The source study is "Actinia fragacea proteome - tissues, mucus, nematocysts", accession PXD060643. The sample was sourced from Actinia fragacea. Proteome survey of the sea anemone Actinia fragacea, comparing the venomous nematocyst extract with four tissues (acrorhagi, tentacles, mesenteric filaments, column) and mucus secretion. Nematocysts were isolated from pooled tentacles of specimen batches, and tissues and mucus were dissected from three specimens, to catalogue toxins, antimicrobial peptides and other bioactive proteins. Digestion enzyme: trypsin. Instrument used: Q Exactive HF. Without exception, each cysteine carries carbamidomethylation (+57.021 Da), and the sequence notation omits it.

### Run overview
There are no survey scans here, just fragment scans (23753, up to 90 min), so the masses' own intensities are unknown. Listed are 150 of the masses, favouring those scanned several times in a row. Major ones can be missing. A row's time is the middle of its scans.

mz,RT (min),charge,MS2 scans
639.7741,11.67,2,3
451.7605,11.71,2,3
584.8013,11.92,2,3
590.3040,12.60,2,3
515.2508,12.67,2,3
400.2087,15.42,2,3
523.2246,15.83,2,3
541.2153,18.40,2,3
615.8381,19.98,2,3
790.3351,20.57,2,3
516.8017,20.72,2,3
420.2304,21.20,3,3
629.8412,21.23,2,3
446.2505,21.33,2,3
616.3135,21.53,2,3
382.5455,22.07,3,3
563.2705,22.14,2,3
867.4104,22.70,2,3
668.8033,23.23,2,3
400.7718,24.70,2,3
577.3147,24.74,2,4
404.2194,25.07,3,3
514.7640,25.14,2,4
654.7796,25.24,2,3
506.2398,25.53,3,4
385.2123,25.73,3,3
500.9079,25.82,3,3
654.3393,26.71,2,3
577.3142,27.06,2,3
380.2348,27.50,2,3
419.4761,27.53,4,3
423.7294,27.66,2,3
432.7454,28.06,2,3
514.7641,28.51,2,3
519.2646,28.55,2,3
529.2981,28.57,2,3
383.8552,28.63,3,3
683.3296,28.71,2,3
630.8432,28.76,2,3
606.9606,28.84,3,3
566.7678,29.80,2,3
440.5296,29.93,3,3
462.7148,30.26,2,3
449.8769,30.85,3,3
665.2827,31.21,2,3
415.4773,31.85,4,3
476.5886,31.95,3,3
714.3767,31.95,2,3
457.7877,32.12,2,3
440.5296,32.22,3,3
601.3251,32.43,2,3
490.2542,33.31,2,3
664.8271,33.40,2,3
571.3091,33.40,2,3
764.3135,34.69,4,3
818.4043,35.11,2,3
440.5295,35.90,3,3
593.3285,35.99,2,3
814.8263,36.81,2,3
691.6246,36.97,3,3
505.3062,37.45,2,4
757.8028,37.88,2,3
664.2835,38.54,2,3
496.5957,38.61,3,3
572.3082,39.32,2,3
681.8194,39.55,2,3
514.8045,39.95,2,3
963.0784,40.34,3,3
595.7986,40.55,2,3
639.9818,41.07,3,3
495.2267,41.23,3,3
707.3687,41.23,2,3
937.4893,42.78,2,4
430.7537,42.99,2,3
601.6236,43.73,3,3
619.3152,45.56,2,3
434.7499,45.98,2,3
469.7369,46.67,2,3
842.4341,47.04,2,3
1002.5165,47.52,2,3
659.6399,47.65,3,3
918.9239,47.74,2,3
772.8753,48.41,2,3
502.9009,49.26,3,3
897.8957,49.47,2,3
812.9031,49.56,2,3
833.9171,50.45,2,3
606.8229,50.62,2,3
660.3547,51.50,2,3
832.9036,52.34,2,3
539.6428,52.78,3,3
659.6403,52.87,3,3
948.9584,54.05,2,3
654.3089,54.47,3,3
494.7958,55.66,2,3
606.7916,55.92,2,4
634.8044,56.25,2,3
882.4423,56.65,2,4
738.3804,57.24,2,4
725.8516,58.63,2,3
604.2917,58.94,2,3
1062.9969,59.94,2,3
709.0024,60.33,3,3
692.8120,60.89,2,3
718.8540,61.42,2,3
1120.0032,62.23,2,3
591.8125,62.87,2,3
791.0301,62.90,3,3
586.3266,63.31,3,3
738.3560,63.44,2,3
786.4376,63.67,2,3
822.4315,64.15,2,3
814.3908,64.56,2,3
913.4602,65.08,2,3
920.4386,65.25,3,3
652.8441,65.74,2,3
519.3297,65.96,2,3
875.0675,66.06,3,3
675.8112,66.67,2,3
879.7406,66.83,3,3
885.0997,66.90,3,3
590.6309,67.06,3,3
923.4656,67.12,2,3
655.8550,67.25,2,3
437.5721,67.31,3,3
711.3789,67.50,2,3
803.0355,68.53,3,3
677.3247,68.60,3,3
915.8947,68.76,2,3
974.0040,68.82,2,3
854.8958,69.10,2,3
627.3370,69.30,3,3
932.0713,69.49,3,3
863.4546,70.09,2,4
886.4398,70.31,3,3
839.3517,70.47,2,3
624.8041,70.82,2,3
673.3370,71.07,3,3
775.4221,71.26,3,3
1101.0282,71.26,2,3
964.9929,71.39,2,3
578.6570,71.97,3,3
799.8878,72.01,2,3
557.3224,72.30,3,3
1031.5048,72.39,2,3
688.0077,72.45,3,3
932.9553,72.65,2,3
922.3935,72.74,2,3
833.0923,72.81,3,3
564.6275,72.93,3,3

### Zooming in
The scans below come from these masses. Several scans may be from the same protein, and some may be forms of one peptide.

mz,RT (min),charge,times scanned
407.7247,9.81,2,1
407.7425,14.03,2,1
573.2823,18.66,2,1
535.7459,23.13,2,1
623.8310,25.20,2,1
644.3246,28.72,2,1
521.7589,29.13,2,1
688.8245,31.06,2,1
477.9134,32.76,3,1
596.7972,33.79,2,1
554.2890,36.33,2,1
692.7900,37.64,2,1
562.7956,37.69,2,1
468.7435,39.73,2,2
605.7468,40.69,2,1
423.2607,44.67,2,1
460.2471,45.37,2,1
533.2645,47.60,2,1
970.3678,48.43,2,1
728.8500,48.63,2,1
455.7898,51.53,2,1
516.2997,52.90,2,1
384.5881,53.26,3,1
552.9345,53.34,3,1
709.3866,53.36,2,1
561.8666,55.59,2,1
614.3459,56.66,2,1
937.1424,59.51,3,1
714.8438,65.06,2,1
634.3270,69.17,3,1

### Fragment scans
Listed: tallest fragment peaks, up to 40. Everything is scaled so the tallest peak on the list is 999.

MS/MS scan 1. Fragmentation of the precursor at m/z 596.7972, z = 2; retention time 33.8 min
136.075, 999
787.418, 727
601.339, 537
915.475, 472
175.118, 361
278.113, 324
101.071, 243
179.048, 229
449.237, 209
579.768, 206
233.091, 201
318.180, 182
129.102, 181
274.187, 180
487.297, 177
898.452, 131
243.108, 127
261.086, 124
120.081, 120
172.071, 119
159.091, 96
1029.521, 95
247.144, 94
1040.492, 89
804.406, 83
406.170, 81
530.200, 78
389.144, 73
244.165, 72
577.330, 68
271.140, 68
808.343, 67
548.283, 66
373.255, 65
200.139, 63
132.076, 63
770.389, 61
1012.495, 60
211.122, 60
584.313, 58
Likeliest peptide: YNQWNNVVR (0.99)
Source protein: Bifunctional glutamate/proline--tRNA ligase (LOC116297965, A0A6P8IBH0, Actinia tenebrosa)
Annotation: Q immonium at 101.07 | Y immonium at 136.08 | W immonium at 159.09 | y1 at 175.12 | internal NQ at 243.11 | b2-NH3 at 261.09 | y2 at 274.19 | b2 at 278.11 | y3 at 373.26 | b3-NH3 at 389.14 | b3 at 406.17 | y4 at 487.30 | y5-NH3 at 584.31 | y5 at 601.34 | y6-NH3 at 770.39 | y6 at 787.42 | y7-NH3 at 898.45 | y7 at 915.48 | y8-NH3 at 1012.50 | y8 at 1029.52

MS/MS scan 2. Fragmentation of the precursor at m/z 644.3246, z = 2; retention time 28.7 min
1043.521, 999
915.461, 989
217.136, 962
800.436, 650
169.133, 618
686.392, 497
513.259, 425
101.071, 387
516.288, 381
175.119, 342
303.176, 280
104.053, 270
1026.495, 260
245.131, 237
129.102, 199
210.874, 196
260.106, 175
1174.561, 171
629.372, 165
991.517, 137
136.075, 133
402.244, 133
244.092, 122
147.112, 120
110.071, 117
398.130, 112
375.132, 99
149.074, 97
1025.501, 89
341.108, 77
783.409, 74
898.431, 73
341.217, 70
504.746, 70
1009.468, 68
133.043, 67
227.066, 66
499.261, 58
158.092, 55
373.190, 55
Likeliest peptide: IMQDNGLNVQR (0.99)
Source protein: Succinate--CoA ligase [GDP-forming] subunit beta, mitochondrial (LOC116305138, A0A6P8IUW5, Actinia tenebrosa)
Annotation: Q immonium at 101.07 | M immonium at 104.05 | y1-NH3 at 158.09 | y1 at 175.12 | a2 at 217.14 | internal QD at 244.09 | b2 at 245.13 | internal MQ at 260.11 | y2 at 303.18 | b3 at 373.19 | internal MQD at 375.13 | y3 at 402.24 | y4-NH3 at 499.26 | y9-H2O++ at 513.26 | y4 at 516.29 | y5 at 629.37 | y6 at 686.39 | y7-NH3 at 783.41 | y7 at 800.44 | y8-NH3 at 898.43 | y8 at 915.46 | y9-H2O at 1025.50 | y9-NH3 at 1026.50 | y9 at 1043.52 | y10 at 1174.56

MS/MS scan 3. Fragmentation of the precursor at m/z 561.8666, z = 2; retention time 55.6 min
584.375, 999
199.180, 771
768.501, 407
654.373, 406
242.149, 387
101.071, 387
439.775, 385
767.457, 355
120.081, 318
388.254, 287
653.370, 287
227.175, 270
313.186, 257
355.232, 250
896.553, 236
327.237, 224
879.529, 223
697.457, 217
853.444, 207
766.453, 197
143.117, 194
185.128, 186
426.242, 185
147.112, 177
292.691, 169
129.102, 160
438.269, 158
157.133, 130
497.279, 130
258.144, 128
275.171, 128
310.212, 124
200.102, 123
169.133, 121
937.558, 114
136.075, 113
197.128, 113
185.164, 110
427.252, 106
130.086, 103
Likeliest peptide: LLQALPVLQK (0.99)
Source protein: Phosphatidylinositol-binding clathrin assembly protein LAP-like (LOC116291322, A0A6P8HNZ9, Actinia tenebrosa)
Annotation: Q immonium at 101.07 | y1-H2O at 129.10 | y1-NH3 at 130.09 | y1 at 147.11 | internal PV-CO at 169.13 | internal PV at 197.13 | a2 at 199.18 | internal QA at 200.10 | b2 at 227.18 | y2-NH3 at 258.14 | y2 at 275.17 | y5++ at 292.69 | internal LPV at 310.21 | internal LQA at 313.19 | a3 at 327.24 | b3 at 355.23 | y3 at 388.25 | internal PVLQ at 438.27 | y5 at 584.38 | y6 at 697.46 | y7 at 768.50 | y8-NH3 at 879.53 | y8 at 896.55
Probably mixed in: ALGILGVAPPGR, 2+, precursor 560.85. Ions: b2 at 185.13 | b3 at 242.15 | y4 at 426.24 | y5 at 497.28 | y7 at 653.37 | y8 at 766.45

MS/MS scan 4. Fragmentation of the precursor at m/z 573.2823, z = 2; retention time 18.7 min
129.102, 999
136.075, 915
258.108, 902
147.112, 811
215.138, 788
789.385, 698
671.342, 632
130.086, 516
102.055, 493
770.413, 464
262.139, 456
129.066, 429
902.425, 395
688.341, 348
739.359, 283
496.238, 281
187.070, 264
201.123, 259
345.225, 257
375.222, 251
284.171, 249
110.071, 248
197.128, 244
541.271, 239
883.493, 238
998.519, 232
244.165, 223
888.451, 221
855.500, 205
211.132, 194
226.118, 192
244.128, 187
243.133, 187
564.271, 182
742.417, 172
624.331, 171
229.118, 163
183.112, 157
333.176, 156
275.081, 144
Likeliest peptide: AGEVTFADAHK (0.99)
Source protein: Serine/arginine-rich splicing factor 5-like (LOC116291321, A0A6P8HF34, Actinia tenebrosa)
Annotation: E immonium at 102.06 | H immonium at 110.07 | b2 at 129.07 | y1-H2O at 129.10 | y1-NH3 at 130.09 | y1 at 147.11 | b3 at 258.11 | y2 at 284.17 | y5 at 541.27 | precursor-H2O++ at 564.27 | y6 at 688.34 | y7 at 789.39 | y8 at 888.45

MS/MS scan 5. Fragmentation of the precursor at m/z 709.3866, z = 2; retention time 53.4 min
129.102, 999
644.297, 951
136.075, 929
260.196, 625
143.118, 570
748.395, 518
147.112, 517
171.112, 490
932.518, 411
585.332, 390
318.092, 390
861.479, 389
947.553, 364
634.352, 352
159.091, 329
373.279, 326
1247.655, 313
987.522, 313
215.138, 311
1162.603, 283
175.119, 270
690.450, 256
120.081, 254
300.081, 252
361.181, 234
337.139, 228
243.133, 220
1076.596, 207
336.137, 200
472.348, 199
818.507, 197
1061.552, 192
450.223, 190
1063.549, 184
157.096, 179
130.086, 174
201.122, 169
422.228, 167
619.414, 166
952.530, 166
Likeliest peptide: GVVTEAIYPEAIR (0.99)
Source protein: Serine/threonine protein phosphatase 2A regulatory subunit (LOC116300572, A0A6P8I9N9, Actinia tenebrosa)
Annotation: a2 at 129.10 | Y immonium at 136.08 | b2 at 157.10 | y1 at 175.12 | y5 at 585.33 | y6 at 748.40 | y7 at 861.48 | y8 at 932.52 | y9 at 1061.55 | y10 at 1162.60

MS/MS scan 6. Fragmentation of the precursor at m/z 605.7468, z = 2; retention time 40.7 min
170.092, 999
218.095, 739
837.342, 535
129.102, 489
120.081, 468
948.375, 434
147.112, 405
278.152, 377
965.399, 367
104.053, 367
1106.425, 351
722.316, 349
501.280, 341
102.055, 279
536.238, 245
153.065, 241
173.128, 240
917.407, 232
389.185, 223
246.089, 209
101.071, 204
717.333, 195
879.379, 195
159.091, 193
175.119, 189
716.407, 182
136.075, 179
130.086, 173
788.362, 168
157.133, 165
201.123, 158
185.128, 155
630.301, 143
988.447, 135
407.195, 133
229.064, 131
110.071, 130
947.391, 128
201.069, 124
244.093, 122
Likeliest peptide: NMQDWEEMK (0.99)
Source protein: Bifunctional glutamate/proline--tRNA ligase (LOC116297965, A0A6P8IBH0, Actinia tenebrosa)
Annotation: Q immonium at 101.07 | E immonium at 102.06 | M immonium at 104.05 | y1-H2O at 129.10 | y1-NH3 at 130.09 | y1 at 147.11 | W immonium at 159.09 | a2 at 218.10 | b2-NH3 at 229.06 | internal QD at 244.09 | b2 at 246.09 | y2 at 278.15 | y3-H2O at 389.19 | y3 at 407.20 | y4 at 536.24 | y5 at 722.32 | y6 at 837.34 | y7-H2O at 947.39 | y7-NH3 at 948.38 | y7 at 965.40
Probably mixed in: RPNFDSAEALSKPWAK, 3+, precursor 606.32. Ions: y4 at 501.28 | b5 at 630.30 | y6 at 716.41 | b6 at 717.33 | b7 at 788.36 | b8 at 917.41 | b9 at 988.45

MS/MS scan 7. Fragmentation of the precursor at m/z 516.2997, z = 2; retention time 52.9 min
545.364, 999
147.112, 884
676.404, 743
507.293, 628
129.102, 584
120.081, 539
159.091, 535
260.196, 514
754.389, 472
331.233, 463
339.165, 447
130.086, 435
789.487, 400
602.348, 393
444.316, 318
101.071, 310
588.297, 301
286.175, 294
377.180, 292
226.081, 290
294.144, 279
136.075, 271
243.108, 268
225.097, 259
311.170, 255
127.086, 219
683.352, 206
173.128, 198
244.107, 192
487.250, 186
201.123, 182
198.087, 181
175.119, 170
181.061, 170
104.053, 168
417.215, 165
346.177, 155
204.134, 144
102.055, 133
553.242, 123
Likeliest peptide: QNLMTLALK (0.99)
Source protein: Collagen alpha-1(II) chain-like isoform X1 (LOC116293594, A0A6P8HWE3, Actinia tenebrosa)
Annotation: a1 at 101.07 | M immonium at 104.05 | y1-H2O at 129.10 | y1-NH3 at 130.09 | y1 at 147.11 | b2-H2O at 225.10 | b2-NH3 at 226.08 | b2 at 243.11 | y2 at 260.20 | internal TLA at 286.18 | y3 at 331.23 | b3-NH3 at 339.17 | internal LMT at 346.18 | internal MTLA at 417.22 | y4 at 444.32 | precursor-H2O++ at 507.29 | y5 at 545.36 | y6 at 676.40 | b6-H2O at 683.35 | b7-H2O at 754.39 | y7 at 789.49

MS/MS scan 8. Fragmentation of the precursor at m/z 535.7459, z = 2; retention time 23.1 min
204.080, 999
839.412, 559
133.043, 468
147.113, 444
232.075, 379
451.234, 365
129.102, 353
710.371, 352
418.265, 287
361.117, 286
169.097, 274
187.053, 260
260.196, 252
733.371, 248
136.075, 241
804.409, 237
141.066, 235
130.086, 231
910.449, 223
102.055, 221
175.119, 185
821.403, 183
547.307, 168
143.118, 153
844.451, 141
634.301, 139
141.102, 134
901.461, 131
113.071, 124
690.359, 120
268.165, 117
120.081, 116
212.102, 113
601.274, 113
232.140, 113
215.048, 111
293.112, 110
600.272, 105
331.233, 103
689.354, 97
Likeliest peptide: CAEYESALK (0.99)
Source protein: Bifunctional glutamate/proline--tRNA ligase (LOC116297965, A0A6P8IBH0, Actinia tenebrosa)
Annotation: E immonium at 102.06 | y1-H2O at 129.10 | y1-NH3 at 130.09 | a1 at 133.04 | Y immonium at 136.08 | y1 at 147.11 | a2 at 204.08 | b2 at 232.08 | y2 at 260.20 | internal EY at 293.11 | y3 at 331.23 | b3 at 361.12 | y4 at 418.27 | y5 at 547.31 | y6 at 710.37 | y7-H2O at 821.40 | y7 at 839.41 | y8 at 910.45

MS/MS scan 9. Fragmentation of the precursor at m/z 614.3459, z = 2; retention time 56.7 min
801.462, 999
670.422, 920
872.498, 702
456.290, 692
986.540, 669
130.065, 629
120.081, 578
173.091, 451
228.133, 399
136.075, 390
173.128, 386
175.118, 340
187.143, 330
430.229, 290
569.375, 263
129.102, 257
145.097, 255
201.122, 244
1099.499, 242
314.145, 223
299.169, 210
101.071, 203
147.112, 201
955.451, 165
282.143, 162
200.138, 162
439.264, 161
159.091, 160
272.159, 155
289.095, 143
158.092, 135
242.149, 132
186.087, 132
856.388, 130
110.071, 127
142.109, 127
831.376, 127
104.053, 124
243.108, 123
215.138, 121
Likeliest peptide: GAINAMTLPLAR (0.99)
Source protein: 3-hydroxyacyl-CoA dehydrogenase type-2 (LOC116304315, A0A6P8IUN6, Actinia tenebrosa)
Annotation: a2 at 101.07 | M immonium at 104.05 | y1-NH3 at 158.09 | y1 at 175.12 | internal NA at 186.09 | internal TL-CO at 187.14 | internal IN-CO at 200.14 | internal TL at 215.14 | internal IN at 228.13 | b3 at 242.15 | internal AIN at 299.17 | y4-NH3 at 439.26 | y4 at 456.29 | y5 at 569.38 | y6 at 670.42 | y7 at 801.46 | y8 at 872.50 | y9 at 986.54

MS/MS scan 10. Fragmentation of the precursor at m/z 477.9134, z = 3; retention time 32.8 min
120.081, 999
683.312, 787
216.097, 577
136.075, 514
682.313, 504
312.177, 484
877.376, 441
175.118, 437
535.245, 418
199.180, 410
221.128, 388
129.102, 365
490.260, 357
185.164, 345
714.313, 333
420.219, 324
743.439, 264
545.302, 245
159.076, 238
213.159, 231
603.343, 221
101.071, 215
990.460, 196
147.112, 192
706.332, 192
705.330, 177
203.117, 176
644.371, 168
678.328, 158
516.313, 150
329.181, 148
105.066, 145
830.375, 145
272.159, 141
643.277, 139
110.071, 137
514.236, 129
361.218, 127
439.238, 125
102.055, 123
Likeliest peptide: ILSQIYAESDHR (0.99)
Source protein: Glutathione hydrolase 1 proenzyme-like (LOC116294739, A0A6P8HRW8, Actinia tenebrosa)
Annotation: Q immonium at 101.07 | E immonium at 102.06 | H immonium at 110.07 | Y immonium at 136.08 | y1 at 175.12 | a2 at 199.18 | y2 at 312.18 | internal LSQ at 329.18 | y4 at 514.24 | y5 at 643.28 | y6 at 714.31 | y7 at 877.38 | y8 at 990.46

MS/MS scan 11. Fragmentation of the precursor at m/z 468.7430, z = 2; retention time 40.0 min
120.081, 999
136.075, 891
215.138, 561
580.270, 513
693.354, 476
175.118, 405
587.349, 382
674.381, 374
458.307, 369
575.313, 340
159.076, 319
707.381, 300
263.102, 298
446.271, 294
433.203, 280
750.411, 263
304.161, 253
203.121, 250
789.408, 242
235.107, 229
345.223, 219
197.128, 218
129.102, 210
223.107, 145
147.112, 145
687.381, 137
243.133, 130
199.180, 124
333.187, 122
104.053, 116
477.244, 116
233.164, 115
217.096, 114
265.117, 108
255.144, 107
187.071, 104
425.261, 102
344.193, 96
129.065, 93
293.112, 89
Likeliest peptide: FDVELASR (0.99)
Source protein: COMM domain-containing protein 2-like (LOC116307345, A0A6P8J678, Actinia tenebrosa)
Annotation: F immonium at 120.08 | y1 at 175.12 | a2 at 235.11 | b2 at 263.10 | y3 at 333.19 | y4 at 446.27 | y5 at 575.31 | y6 at 674.38 | y7 at 789.41
Probably mixed in: DAYEIGIR, 2+, precursor 468.74. Ions: b2 at 187.07 | y3 at 345.22 | y4 at 458.31 | y5 at 587.35 | y6 at 750.41

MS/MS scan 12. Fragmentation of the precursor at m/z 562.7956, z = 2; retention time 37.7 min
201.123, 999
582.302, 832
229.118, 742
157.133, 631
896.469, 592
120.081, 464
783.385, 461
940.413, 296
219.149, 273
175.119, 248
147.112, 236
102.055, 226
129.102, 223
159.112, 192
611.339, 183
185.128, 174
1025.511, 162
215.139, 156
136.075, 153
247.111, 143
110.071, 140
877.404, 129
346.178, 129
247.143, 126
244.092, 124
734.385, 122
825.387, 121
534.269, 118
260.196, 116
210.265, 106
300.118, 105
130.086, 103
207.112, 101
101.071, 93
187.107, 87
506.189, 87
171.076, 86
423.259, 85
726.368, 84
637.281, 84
Likeliest peptide: VELGDSTYIK (0.99)
Source protein: Bifunctional glutamate/proline--tRNA ligase (LOC116297965, A0A6P8IBH0, Actinia tenebrosa)
Annotation: E immonium at 102.06 | y1-H2O at 129.10 | y1-NH3 at 130.09 | Y immonium at 136.08 | y1 at 147.11 | a2 at 201.12 | b2 at 229.12 | y2 at 260.20 | y3 at 423.26 | y5 at 611.34 | y6 at 726.37 | y7 at 783.39 | y8 at 896.47 | y9 at 1025.51

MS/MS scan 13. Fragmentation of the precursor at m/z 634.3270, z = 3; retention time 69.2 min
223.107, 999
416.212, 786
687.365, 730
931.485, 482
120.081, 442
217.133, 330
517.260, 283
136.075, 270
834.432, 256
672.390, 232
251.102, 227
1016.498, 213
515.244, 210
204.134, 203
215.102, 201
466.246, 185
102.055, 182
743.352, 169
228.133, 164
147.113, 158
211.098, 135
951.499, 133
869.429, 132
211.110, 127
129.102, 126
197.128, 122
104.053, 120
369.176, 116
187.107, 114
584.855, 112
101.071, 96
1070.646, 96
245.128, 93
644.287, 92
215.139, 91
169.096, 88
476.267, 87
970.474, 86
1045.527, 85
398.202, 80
Likeliest peptide: VDATQVEINPFGLTPDGK (0.99)
Source protein: Succinate--CoA ligase [GDP-forming] subunit beta, mitochondrial (LOC116305138, A0A6P8IUW5, Actinia tenebrosa)
Annotation: Q immonium at 101.07 | E immonium at 102.06 | F immonium at 120.08 | y1-H2O at 129.10 | y1 at 147.11 | a2 at 187.11 | internal LT-H2O at 197.13 | y2 at 204.13 | b2 at 215.10 | internal LT at 215.14 | internal PF-CO at 217.13 | internal QV at 228.13 | internal PF at 245.13 | b4-H2O at 369.18 | y4-H2O at 398.20 | y4 at 416.21 | y9++ at 466.25 | b5 at 515.24 | y5 at 517.26 | y7 at 687.37 | b7 at 743.35 | y8 at 834.43 | y9 at 931.49 | b9 at 970.47 | y10 at 1045.53

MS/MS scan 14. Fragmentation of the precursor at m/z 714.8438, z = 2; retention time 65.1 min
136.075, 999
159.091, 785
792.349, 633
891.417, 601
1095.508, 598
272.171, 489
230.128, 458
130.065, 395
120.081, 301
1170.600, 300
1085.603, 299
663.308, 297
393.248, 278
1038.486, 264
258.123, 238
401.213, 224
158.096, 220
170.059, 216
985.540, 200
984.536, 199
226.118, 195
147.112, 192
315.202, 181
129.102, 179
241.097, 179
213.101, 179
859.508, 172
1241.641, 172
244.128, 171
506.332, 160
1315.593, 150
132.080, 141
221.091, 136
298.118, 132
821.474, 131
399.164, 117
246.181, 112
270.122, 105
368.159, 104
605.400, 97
Likeliest peptide: LGYGFVEFDEPR (0.99)
Source protein: Serine/arginine-rich splicing factor 5-like (LOC116291321, A0A6P8HF34, Actinia tenebrosa)
Annotation: F immonium at 120.08 | Y immonium at 136.08 | internal GY at 221.09 | y2 at 272.17 | internal YGF at 368.16 | y3 at 401.21 | y5 at 663.31 | y6 at 792.35 | y7 at 891.42 | y8 at 1038.49 | y9 at 1095.51 | y11 at 1315.59
Probably mixed in: WAGEYTDVIFVK, 2+, precursor 714.37. Ions: y1 at 147.11 | y2 at 246.18 | b2 at 258.12 | y3 at 393.25 | y4 at 506.33 | y5 at 605.40 | y7 at 821.47 | y8 at 984.54 | y10 at 1170.60 | y11 at 1241.64

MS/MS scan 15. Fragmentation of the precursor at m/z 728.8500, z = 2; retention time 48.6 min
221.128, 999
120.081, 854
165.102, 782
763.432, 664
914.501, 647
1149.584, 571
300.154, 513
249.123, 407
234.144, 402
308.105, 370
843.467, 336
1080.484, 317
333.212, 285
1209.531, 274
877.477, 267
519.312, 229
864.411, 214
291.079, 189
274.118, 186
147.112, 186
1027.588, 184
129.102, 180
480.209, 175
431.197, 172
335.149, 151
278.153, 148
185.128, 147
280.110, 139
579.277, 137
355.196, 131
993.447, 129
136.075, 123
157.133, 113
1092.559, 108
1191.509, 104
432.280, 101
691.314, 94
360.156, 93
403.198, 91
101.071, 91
Likeliest peptide: FCGSQNPFSVVSK (0.99)
Source protein: Bifunctional glutamate/proline--tRNA ligase (LOC116297965, A0A6P8IBH0, Actinia tenebrosa)
Annotation: Q immonium at 101.07 | F immonium at 120.08 | y1-H2O at 129.10 | y1 at 147.11 | y2 at 234.14 | a2 at 280.11 | b2 at 308.11 | y3 at 333.21 | y4 at 432.28 | y5 at 519.31 | y7 at 763.43 | y8 at 877.48 | y10 at 1092.56 | y11 at 1149.58
Probably mixed in: TFESEGLDVSDMK, 2+, precursor 729.33. Ions: b2 at 249.12 | y2 at 278.15 | y4 at 480.21 | y5 at 579.28 | y8 at 864.41 | y9 at 993.45 | y10 at 1080.48 | y11 at 1209.53

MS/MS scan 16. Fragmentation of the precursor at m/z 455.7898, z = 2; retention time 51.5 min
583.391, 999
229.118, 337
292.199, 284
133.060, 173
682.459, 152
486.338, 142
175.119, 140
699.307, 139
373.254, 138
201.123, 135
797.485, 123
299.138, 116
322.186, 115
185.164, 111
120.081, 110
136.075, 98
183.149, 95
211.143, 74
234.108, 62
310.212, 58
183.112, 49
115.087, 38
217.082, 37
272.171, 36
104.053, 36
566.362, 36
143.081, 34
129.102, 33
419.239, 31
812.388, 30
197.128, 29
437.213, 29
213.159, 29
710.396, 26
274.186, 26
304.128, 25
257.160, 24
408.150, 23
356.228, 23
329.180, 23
Likeliest peptide: LDVPIVVR (0.99)
Source protein: Succinate--CoA ligase [GDP-forming] subunit beta, mitochondrial (LOC116305138, A0A6P8IUW5, Actinia tenebrosa)
Annotation: y1 at 175.12 | internal PI-CO at 183.15 | internal IV-CO at 185.16 | internal VP at 197.13 | a2 at 201.12 | internal PI at 211.14 | internal IV at 213.16 | b2 at 229.12 | y2-NH3 at 257.16 | y2 at 274.19 | y5++ at 292.20 | internal VPI at 310.21 | y3-NH3 at 356.23 | y3 at 373.25 | y4 at 486.34 | y5-NH3 at 566.36 | y5 at 583.39 | y6 at 682.46 | y7 at 797.49

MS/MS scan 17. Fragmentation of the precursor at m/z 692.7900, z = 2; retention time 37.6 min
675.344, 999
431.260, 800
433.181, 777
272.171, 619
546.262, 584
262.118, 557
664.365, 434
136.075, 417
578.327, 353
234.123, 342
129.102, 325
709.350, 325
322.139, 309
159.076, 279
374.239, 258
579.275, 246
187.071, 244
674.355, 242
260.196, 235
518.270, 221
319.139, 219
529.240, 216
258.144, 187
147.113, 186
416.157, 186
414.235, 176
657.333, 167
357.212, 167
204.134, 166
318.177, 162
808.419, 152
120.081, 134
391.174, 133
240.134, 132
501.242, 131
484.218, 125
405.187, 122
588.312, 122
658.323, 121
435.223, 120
Likeliest peptide: DADDCVYDLNGK (0.99)
Source protein: Serine/arginine-rich splicing factor 5-like (LOC116291321, A0A6P8HF34, Actinia tenebrosa)
Annotation: y1-H2O at 129.10 | Y immonium at 136.08 | y1 at 147.11 | a2 at 159.08 | b2 at 187.07 | y2 at 204.13 | y3 at 318.18 | y4-NH3 at 414.24 | y4 at 431.26 | y6 at 709.35 | y7 at 808.42

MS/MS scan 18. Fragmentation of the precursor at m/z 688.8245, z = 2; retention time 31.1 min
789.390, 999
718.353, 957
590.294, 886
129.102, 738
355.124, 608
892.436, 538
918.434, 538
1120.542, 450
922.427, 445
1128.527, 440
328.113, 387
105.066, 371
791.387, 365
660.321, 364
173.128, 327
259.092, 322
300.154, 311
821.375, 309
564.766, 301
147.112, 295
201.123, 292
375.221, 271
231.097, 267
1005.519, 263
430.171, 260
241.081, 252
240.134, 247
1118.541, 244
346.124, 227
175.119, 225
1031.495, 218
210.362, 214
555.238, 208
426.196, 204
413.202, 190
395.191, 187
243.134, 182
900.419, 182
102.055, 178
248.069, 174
Likeliest peptide: EESLEAGAPSMGAK (0.99)
Source protein: Bifunctional glutamate/proline--tRNA ligase (LOC116297965, A0A6P8IBH0, Actinia tenebrosa)
Annotation: a1 at 102.06 | y1-H2O at 129.10 | y1 at 147.11 | y2-NH3 at 201.12 | a2 at 231.10 | b2-H2O at 241.08 | internal LE at 243.13 | b2 at 259.09 | b3-H2O at 328.11 | b3 at 346.12 | y6 at 590.29 | y8 at 718.35 | y9 at 789.39 | y10-H2O at 900.42 | y10 at 918.43 | y12 at 1118.54

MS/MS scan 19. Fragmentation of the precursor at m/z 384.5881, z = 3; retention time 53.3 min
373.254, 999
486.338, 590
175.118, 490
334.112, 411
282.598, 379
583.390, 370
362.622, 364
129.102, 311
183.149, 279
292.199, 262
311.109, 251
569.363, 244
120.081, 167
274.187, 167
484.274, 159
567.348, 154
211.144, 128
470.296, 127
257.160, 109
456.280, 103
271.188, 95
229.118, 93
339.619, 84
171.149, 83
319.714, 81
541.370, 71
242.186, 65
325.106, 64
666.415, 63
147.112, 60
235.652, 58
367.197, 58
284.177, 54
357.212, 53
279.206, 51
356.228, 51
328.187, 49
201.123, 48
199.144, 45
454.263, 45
Against scan 16, this peptide measures about 241.18 Da heavier. Shared peaks include that scan's y1, y2, y3, y4, y5 and y5++. Shifted by that mass: that scan's b2 to 470.30 (b4 here).
Likeliest peptide: LKLDVPIVVR (0.99)
Source protein: Succinate--CoA ligase [GDP-forming] subunit beta, mitochondrial (LOC116305138, A0A6P8IUW5, Actinia tenebrosa)
Annotation: internal VV-CO at 171.15 | y1 at 175.12 | internal PI-CO at 183.15 | internal VV at 199.14 | internal LD-CO at 201.12 | internal PI at 211.14 | internal LD at 229.12 | b4++ at 235.65 | b2 at 242.19 | y2-NH3 at 257.16 | y2 at 274.19 | y5++ at 292.20 | internal LDV at 328.19 | y3-NH3 at 356.23 | internal KLD at 357.21 | y3 at 373.25 | internal KLDV at 456.28 | b4 at 470.30 | y4 at 486.34 | a5 at 541.37 | b5 at 569.36 | y5 at 583.39 | b6 at 666.42

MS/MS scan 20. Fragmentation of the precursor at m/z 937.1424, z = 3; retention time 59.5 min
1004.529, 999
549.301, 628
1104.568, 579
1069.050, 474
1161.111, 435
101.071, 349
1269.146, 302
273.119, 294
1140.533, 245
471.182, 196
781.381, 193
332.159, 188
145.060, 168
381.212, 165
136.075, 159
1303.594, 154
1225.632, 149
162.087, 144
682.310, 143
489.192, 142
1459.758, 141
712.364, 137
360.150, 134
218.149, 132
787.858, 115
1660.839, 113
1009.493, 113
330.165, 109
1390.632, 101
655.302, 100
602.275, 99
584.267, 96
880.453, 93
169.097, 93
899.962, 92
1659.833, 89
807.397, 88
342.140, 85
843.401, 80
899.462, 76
Likeliest peptide: SGQSELAEPIAVRPTSE[Methyl]TVMYPAYAK (0.40) or SGQSELAEPIAVR[Methyl]PTSETVMYPAYAK (0.35)
Source protein: Bifunctional glutamate/proline--tRNA ligase (LOC116297965, A0A6P8IBH0, Actinia tenebrosa), if the peptide is right
Annotation (first sequence): Q immonium at 101.07 | Y immonium at 136.08 | b2 at 145.06 | internal PA at 169.10 | y2 at 218.15 | b3 at 273.12 | internal SEL at 330.17 | internal YPA at 332.16 | b4-H2O at 342.14 | b4 at 360.15 | y3 at 381.21 | b5-H2O at 471.18 | b5 at 489.19 | y5 at 549.30 | b6-H2O at 584.27 | b6 at 602.28 | b7-H2O at 655.30 | y6 at 712.36 | y7 at 843.40 | y16++ at 899.46 | y16++ isotope at 899.96 | y18++ at 1004.53 | y19++ at 1069.05 | y20++ at 1104.57 | y21++ at 1161.11 | y22++ at 1225.63 | y23++ at 1269.15

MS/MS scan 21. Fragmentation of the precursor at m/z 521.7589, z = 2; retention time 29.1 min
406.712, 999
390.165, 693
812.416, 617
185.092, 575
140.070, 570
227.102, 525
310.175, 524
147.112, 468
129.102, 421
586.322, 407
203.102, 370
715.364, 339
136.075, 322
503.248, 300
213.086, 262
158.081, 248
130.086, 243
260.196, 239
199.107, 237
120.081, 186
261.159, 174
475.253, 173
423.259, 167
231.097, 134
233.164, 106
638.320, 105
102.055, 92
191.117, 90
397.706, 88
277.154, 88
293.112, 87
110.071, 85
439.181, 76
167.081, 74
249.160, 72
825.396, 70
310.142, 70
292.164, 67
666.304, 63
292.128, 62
Likeliest peptide: ETPEYIYK (0.99)
Source protein: Succinate--CoA ligase [GDP-forming] subunit beta, mitochondrial (LOC116305138, A0A6P8IUW5, Actinia tenebrosa)
Annotation: a1 at 102.06 | y1-H2O at 129.10 | y1-NH3 at 130.09 | Y immonium at 136.08 | y1 at 147.11 | internal TP at 199.11 | a2 at 203.10 | b2-H2O at 213.09 | internal PE at 227.10 | b2 at 231.10 | internal YI-CO at 249.16 | internal YI at 277.15 | y2-H2O at 292.16 | internal EY at 293.11 | b3-H2O at 310.14 | y2 at 310.18 | internal PEY at 390.17 | y6-H2O++ at 397.71 | y6++ at 406.71 | y3 at 423.26 | b4-H2O at 439.18 | internal PEYI at 503.25 | y4 at 586.32 | y5 at 715.36 | y6 at 812.42

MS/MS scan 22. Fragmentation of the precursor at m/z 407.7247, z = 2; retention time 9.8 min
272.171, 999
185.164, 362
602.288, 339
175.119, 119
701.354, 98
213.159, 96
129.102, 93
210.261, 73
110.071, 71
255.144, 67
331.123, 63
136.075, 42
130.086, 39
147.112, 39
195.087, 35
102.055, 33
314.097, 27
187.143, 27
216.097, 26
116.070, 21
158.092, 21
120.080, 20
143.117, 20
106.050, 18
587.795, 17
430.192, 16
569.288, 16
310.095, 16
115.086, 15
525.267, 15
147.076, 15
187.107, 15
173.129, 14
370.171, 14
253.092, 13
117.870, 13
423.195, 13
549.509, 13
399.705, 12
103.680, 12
Likeliest peptide: IVSQDPR (0.85)
Source protein: Succinate--CoA ligase [GDP-forming] subunit beta, mitochondrial (LOC116305138, A0A6P8IUW5, Actinia tenebrosa)
Annotation: y1-NH3 at 158.09 | y1 at 175.12 | a2 at 185.16 | internal VS at 187.11 | b2 at 213.16 | internal SQ at 216.10 | y2-NH3 at 255.14 | y2 at 272.17 | internal SQD at 331.12 | y3-NH3 at 370.17 | internal VSQD at 430.19 | b5-H2O at 525.27 | y5 at 602.29 | y6 at 701.35

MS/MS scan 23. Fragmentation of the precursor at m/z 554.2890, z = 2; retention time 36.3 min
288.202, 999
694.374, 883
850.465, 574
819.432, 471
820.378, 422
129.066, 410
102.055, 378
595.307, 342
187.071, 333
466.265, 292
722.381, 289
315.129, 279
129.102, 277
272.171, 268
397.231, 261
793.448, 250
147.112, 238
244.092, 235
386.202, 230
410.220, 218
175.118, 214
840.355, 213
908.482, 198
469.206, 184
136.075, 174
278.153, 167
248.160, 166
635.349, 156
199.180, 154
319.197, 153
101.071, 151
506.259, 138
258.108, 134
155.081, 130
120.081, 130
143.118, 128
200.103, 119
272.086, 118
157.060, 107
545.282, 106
Likeliest peptide: AGEGVVEFATK (0.99)
Source protein: Serine/arginine-rich splicing factor 5-like (LOC116291321, A0A6P8HF34, Actinia tenebrosa)
Annotation: a2 at 101.07 | E immonium at 102.06 | F immonium at 120.08 | b2 at 129.07 | y1-H2O at 129.10 | y1 at 147.11 | internal GE at 187.07 | internal GEG at 244.09 | y2 at 248.16 | b3 at 258.11 | b4 at 315.13 | y3 at 319.20 | y4 at 466.27 | precursor-H2O++ at 545.28 | y5 at 595.31 | y6 at 694.37 | y7 at 793.45 | y8 at 850.47

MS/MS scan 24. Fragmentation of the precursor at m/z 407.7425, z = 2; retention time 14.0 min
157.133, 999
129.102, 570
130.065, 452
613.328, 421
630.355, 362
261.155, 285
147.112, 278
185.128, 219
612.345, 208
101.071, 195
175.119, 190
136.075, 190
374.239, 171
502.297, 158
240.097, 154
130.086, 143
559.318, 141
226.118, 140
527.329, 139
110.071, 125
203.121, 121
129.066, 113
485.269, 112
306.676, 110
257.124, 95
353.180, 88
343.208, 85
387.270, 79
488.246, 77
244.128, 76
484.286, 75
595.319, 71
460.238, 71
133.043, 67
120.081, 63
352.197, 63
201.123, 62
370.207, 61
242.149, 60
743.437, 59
Likeliest peptide: ALQQLNK (0.99)
Source protein: Bifunctional glutamate/proline--tRNA ligase (LOC116297965, A0A6P8IBH0, Actinia tenebrosa)
Annotation: Q immonium at 101.07 | y1-H2O at 129.10 | y1-NH3 at 130.09 | y1 at 147.11 | a2 at 157.13 | b2 at 185.13 | internal LQ at 242.15 | y2-NH3 at 244.13 | internal QQ at 257.12 | y2 at 261.16 | internal LQQ at 370.21 | y3 at 374.24 | y4-H2O at 484.29 | y4-NH3 at 485.27 | y4 at 502.30 | y5-NH3 at 613.33 | y5 at 630.36 | y6 at 743.44

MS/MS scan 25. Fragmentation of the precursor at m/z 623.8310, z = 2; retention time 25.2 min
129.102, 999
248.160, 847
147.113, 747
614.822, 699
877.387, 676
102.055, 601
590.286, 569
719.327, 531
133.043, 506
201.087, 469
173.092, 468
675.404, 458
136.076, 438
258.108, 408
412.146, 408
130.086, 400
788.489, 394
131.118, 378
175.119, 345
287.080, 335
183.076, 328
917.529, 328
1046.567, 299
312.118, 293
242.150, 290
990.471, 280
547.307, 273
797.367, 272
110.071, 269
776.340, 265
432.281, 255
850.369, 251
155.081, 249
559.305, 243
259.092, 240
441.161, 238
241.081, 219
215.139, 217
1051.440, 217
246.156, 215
Likeliest peptide: EAEELKDAITK (0.99)
Source protein: Bifunctional glutamate/proline--tRNA ligase (LOC116297965, A0A6P8IBH0, Actinia tenebrosa)
Annotation: a1 at 102.06 | y1-H2O at 129.10 | y1-NH3 at 130.09 | y1 at 147.11 | a2 at 173.09 | b2-H2O at 183.08 | b2 at 201.09 | internal IT at 215.14 | internal EE-H2O at 241.08 | y2 at 248.16 | internal EE at 259.09 | b3-H2O at 312.12 | y4 at 432.28 | b4-H2O at 441.16 | y5 at 547.31 | y10++ at 559.31 | precursor-H2O++ at 614.82 | y6 at 675.40 | y7 at 788.49 | b7-H2O at 797.37 | y8 at 917.53 | y9 at 1046.57

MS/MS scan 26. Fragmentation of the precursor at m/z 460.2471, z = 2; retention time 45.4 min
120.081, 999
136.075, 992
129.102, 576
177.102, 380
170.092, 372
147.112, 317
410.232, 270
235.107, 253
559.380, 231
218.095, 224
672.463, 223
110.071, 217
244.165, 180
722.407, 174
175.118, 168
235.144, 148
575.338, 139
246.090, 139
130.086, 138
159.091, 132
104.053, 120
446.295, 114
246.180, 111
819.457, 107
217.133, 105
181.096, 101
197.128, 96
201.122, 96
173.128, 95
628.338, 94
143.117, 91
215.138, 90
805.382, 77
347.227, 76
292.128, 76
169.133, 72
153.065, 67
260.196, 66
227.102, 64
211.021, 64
Likeliest peptide: none found

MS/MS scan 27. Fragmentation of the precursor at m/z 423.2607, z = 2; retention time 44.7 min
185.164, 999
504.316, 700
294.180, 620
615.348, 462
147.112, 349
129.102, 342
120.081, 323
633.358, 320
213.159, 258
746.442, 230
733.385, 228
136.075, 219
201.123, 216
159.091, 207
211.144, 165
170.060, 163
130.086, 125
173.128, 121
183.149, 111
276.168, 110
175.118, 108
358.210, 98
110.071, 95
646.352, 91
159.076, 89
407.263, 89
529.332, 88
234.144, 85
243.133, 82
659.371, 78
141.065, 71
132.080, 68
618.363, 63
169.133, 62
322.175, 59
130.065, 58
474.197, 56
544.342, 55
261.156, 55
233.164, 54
Likeliest peptide: VIEPLFK (0.99)
Source protein: Serine/threonine protein phosphatase 2A regulatory subunit (LOC116300572, A0A6P8I9N9, Actinia tenebrosa)
Annotation: F immonium at 120.08 | y1-H2O at 129.10 | y1-NH3 at 130.09 | y1 at 147.11 | internal PL-CO at 183.15 | a2 at 185.16 | internal PL at 211.14 | b2 at 213.16 | internal IE at 243.13 | y2-H2O at 276.17 | y2 at 294.18 | internal PLF at 358.21 | y3 at 407.26 | y4 at 504.32 | y5-H2O at 615.35 | y5 at 633.36 | y6 at 746.44

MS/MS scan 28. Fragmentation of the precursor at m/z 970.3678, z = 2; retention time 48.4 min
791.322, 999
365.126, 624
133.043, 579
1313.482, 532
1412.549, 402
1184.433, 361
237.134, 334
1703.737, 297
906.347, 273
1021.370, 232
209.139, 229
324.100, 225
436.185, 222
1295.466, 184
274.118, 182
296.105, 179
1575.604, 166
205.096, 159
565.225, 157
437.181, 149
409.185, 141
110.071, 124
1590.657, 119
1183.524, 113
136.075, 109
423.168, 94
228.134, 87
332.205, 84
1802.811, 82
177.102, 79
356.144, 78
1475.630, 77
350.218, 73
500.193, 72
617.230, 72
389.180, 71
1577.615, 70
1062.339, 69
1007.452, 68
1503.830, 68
Likeliest peptide: GFCYVEYDDPEECEK (0.99)
Source protein: RNA-binding protein with serine-rich domain 1-like (LOC116298876, A0A6P8I7R9, Actinia tenebrosa)
Annotation: C(cam) immonium at 133.04 | Y immonium at 136.08 | a2 at 177.10 | b2 at 205.10 | internal CY-CO at 296.11 | internal CY at 324.10 | internal PEE at 356.14 | b3 at 365.13 | internal CYV at 423.17 | y3 at 436.19 | y4 at 565.23 | y6 at 791.32 | y7 at 906.35 | y8 at 1021.37 | y9 at 1184.43 | y10-H2O at 1295.47 | y10 at 1313.48 | y11 at 1412.55 | y12 at 1575.60

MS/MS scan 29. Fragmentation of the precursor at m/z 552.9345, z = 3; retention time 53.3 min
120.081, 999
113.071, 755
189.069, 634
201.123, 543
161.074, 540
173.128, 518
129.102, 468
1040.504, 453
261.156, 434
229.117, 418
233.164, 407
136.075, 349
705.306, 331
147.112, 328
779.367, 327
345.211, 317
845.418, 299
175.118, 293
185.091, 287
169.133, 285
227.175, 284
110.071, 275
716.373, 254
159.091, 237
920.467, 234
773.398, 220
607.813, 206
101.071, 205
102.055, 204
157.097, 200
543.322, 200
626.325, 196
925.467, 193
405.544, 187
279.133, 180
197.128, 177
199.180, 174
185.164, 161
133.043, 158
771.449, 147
Likeliest peptide: GMVESIDGELHLDNK (0.90)
Source protein: Bifunctional glutamate/proline--tRNA ligase (LOC116297965, A0A6P8IBH0, Actinia tenebrosa)
Annotation: E immonium at 102.06 | H immonium at 110.07 | y1-H2O at 129.10 | y1 at 147.11 | a2 at 161.07 | b2 at 189.07 | y2 at 261.16 | y5 at 626.33 | y8 at 925.47 | y9 at 1040.50

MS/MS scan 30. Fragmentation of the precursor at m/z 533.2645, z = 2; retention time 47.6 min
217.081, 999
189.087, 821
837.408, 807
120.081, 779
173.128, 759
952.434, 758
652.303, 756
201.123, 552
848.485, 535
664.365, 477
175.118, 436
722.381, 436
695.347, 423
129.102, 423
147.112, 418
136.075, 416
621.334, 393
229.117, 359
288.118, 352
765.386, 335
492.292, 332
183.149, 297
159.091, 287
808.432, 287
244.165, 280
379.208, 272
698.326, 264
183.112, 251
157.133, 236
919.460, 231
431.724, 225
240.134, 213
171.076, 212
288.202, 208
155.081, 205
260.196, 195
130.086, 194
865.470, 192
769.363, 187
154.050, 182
Likeliest peptide: LDDTELFGR (0.99)
Source protein: Serine/arginine-rich splicing factor 5-like (LOC116291321, A0A6P8HF34, Actinia tenebrosa)
Annotation: F immonium at 120.08 | y1 at 175.12 | a2 at 201.12 | b2 at 229.12 | y3 at 379.21 | y4 at 492.29 | y5 at 621.33 | y6 at 722.38 | y7 at 837.41 | y8 at 952.43

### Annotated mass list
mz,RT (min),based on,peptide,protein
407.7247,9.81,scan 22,IVSQDPR,"Succinate--CoA ligase [GDP-forming] subunit beta, mitochondrial (A0A6P8IUW5)"
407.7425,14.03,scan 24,ALQQLNK,Bifunctional glutamate/proline--tRNA ligase (A0A6P8IBH0)
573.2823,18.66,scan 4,AGEVTFADAHK,Serine/arginine-rich splicing factor 5-like (A0A6P8HF34)
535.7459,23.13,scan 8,CAEYESALK,Bifunctional glutamate/proline--tRNA ligase (A0A6P8IBH0)
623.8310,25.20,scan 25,EAEELKDAITK,Bifunctional glutamate/proline--tRNA ligase (A0A6P8IBH0)
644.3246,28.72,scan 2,IMQDNGLNVQR,"Succinate--CoA ligase [GDP-forming] subunit beta, mitochondrial (A0A6P8IUW5)"
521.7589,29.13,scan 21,ETPEYIYK,"Succinate--CoA ligase [GDP-forming] subunit beta, mitochondrial (A0A6P8IUW5)"
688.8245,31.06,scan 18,EESLEAGAPSMGAK,Bifunctional glutamate/proline--tRNA ligase (A0A6P8IBH0)
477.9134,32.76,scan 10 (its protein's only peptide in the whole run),ILSQIYAESDHR,Glutathione hydrolase 1 proenzyme-like (A0A6P8HRW8) (rests on one peptide)
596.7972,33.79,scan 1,YNQWNNVVR,Bifunctional glutamate/proline--tRNA ligase (A0A6P8IBH0)
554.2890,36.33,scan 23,AGEGVVEFATK,Serine/arginine-rich splicing factor 5-like (A0A6P8HF34)
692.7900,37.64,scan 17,DADDCVYDLNGK,Serine/arginine-rich splicing factor 5-like (A0A6P8HF34)
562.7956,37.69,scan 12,VELGDSTYIK,Bifunctional glutamate/proline--tRNA ligase (A0A6P8IBH0)
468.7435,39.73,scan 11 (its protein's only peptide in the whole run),FDVELASR,COMM domain-containing protein 2-like (A0A6P8J678) (rests on one peptide)
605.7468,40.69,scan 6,NMQDWEEMK,Bifunctional glutamate/proline--tRNA ligase (A0A6P8IBH0)
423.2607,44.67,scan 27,VIEPLFK,Serine/threonine protein phosphatase 2A regulatory subunit (A0A6P8I9N9)
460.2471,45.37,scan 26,unknown,-
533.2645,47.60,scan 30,LDDTELFGR,Serine/arginine-rich splicing factor 5-like (A0A6P8HF34)
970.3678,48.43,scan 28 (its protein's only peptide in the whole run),GFCYVEYDDPEECEK,RNA-binding protein with serine-rich domain 1-like (A0A6P8I7R9) (rests on one peptide)
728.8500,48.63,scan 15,FCGSQNPFSVVSK,Bifunctional glutamate/proline--tRNA ligase (A0A6P8IBH0)
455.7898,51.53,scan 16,LDVPIVVR,"Succinate--CoA ligase [GDP-forming] subunit beta, mitochondrial (A0A6P8IUW5)"
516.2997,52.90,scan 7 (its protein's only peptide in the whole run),QNLMTLALK,Collagen alpha-1(II) chain-like isoform X1 (A0A6P8HWE3) (rests on one peptide)
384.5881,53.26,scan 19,LKLDVPIVVR,"Succinate--CoA ligase [GDP-forming] subunit beta, mitochondrial (A0A6P8IUW5)"
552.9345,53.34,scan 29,GMVESIDGELHLDNK,Bifunctional glutamate/proline--tRNA ligase (A0A6P8IBH0)
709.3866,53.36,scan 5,GVVTEAIYPEAIR,Serine/threonine protein phosphatase 2A regulatory subunit (A0A6P8I9N9)
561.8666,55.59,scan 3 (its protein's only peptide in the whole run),LLQALPVLQK,Phosphatidylinositol-binding clathrin assembly protein LAP-like (A0A6P8HNZ9) (rests on one peptide)
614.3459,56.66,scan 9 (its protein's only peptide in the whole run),GAINAMTLPLAR,3-hydroxyacyl-CoA dehydrogenase type-2 (A0A6P8IUN6) (rests on one peptide)
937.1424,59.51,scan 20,SGQSELAEPIAVRPTSE[Methyl]TVMYPAYAK (only a guess),"Bifunctional glutamate/proline--tRNA ligase (A0A6P8IBH0), if the peptide is right"
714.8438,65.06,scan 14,LGYGFVEFDEPR,Serine/arginine-rich splicing factor 5-like (A0A6P8HF34)
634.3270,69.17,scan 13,VDATQVEINPFGLTPDGK,"Succinate--CoA ligase [GDP-forming] subunit beta, mitochondrial (A0A6P8IUW5)"

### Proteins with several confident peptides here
- Scans 1, 6, 8, 12, 15, 18, 24, 25 and 29: 9 peptides of Bifunctional glutamate/proline--tRNA ligase (LOC116297965, A0A6P8IBH0, Actinia tenebrosa). These scans cover residues 67-76, 130-136, 185-197, 359-367, 625-639, 868-878, 1099-1107, 1283-1291 and 1420-1433 of its 1470 residues. Scan 20 may belong here too.
- Scans 2, 13, 16, 19, 21 and 22: 6 peptides of Succinate--CoA ligase [GDP-forming] subunit beta, mitochondrial (LOC116305138, A0A6P8IUW5, Actinia tenebrosa). These scans cover residues 52-62, 187-194, 239-256, 352-358 and 387-396 of its 435 residues.
- Scans 4, 14, 17, 23 and 30: 5 peptides of Serine/arginine-rich splicing factor 5-like (LOC116291321, A0A6P8HF34, Actinia tenebrosa). These scans cover residues 39-62, 133-143, 146-156 and 166-174 of its 324 residues.
- Scans 5 and 27: 2 peptides of Serine/threonine protein phosphatase 2A regulatory subunit (LOC116300572, A0A6P8I9N9, Actinia tenebrosa). These scans cover residues 138-150 and 376-382 of its 588 residues.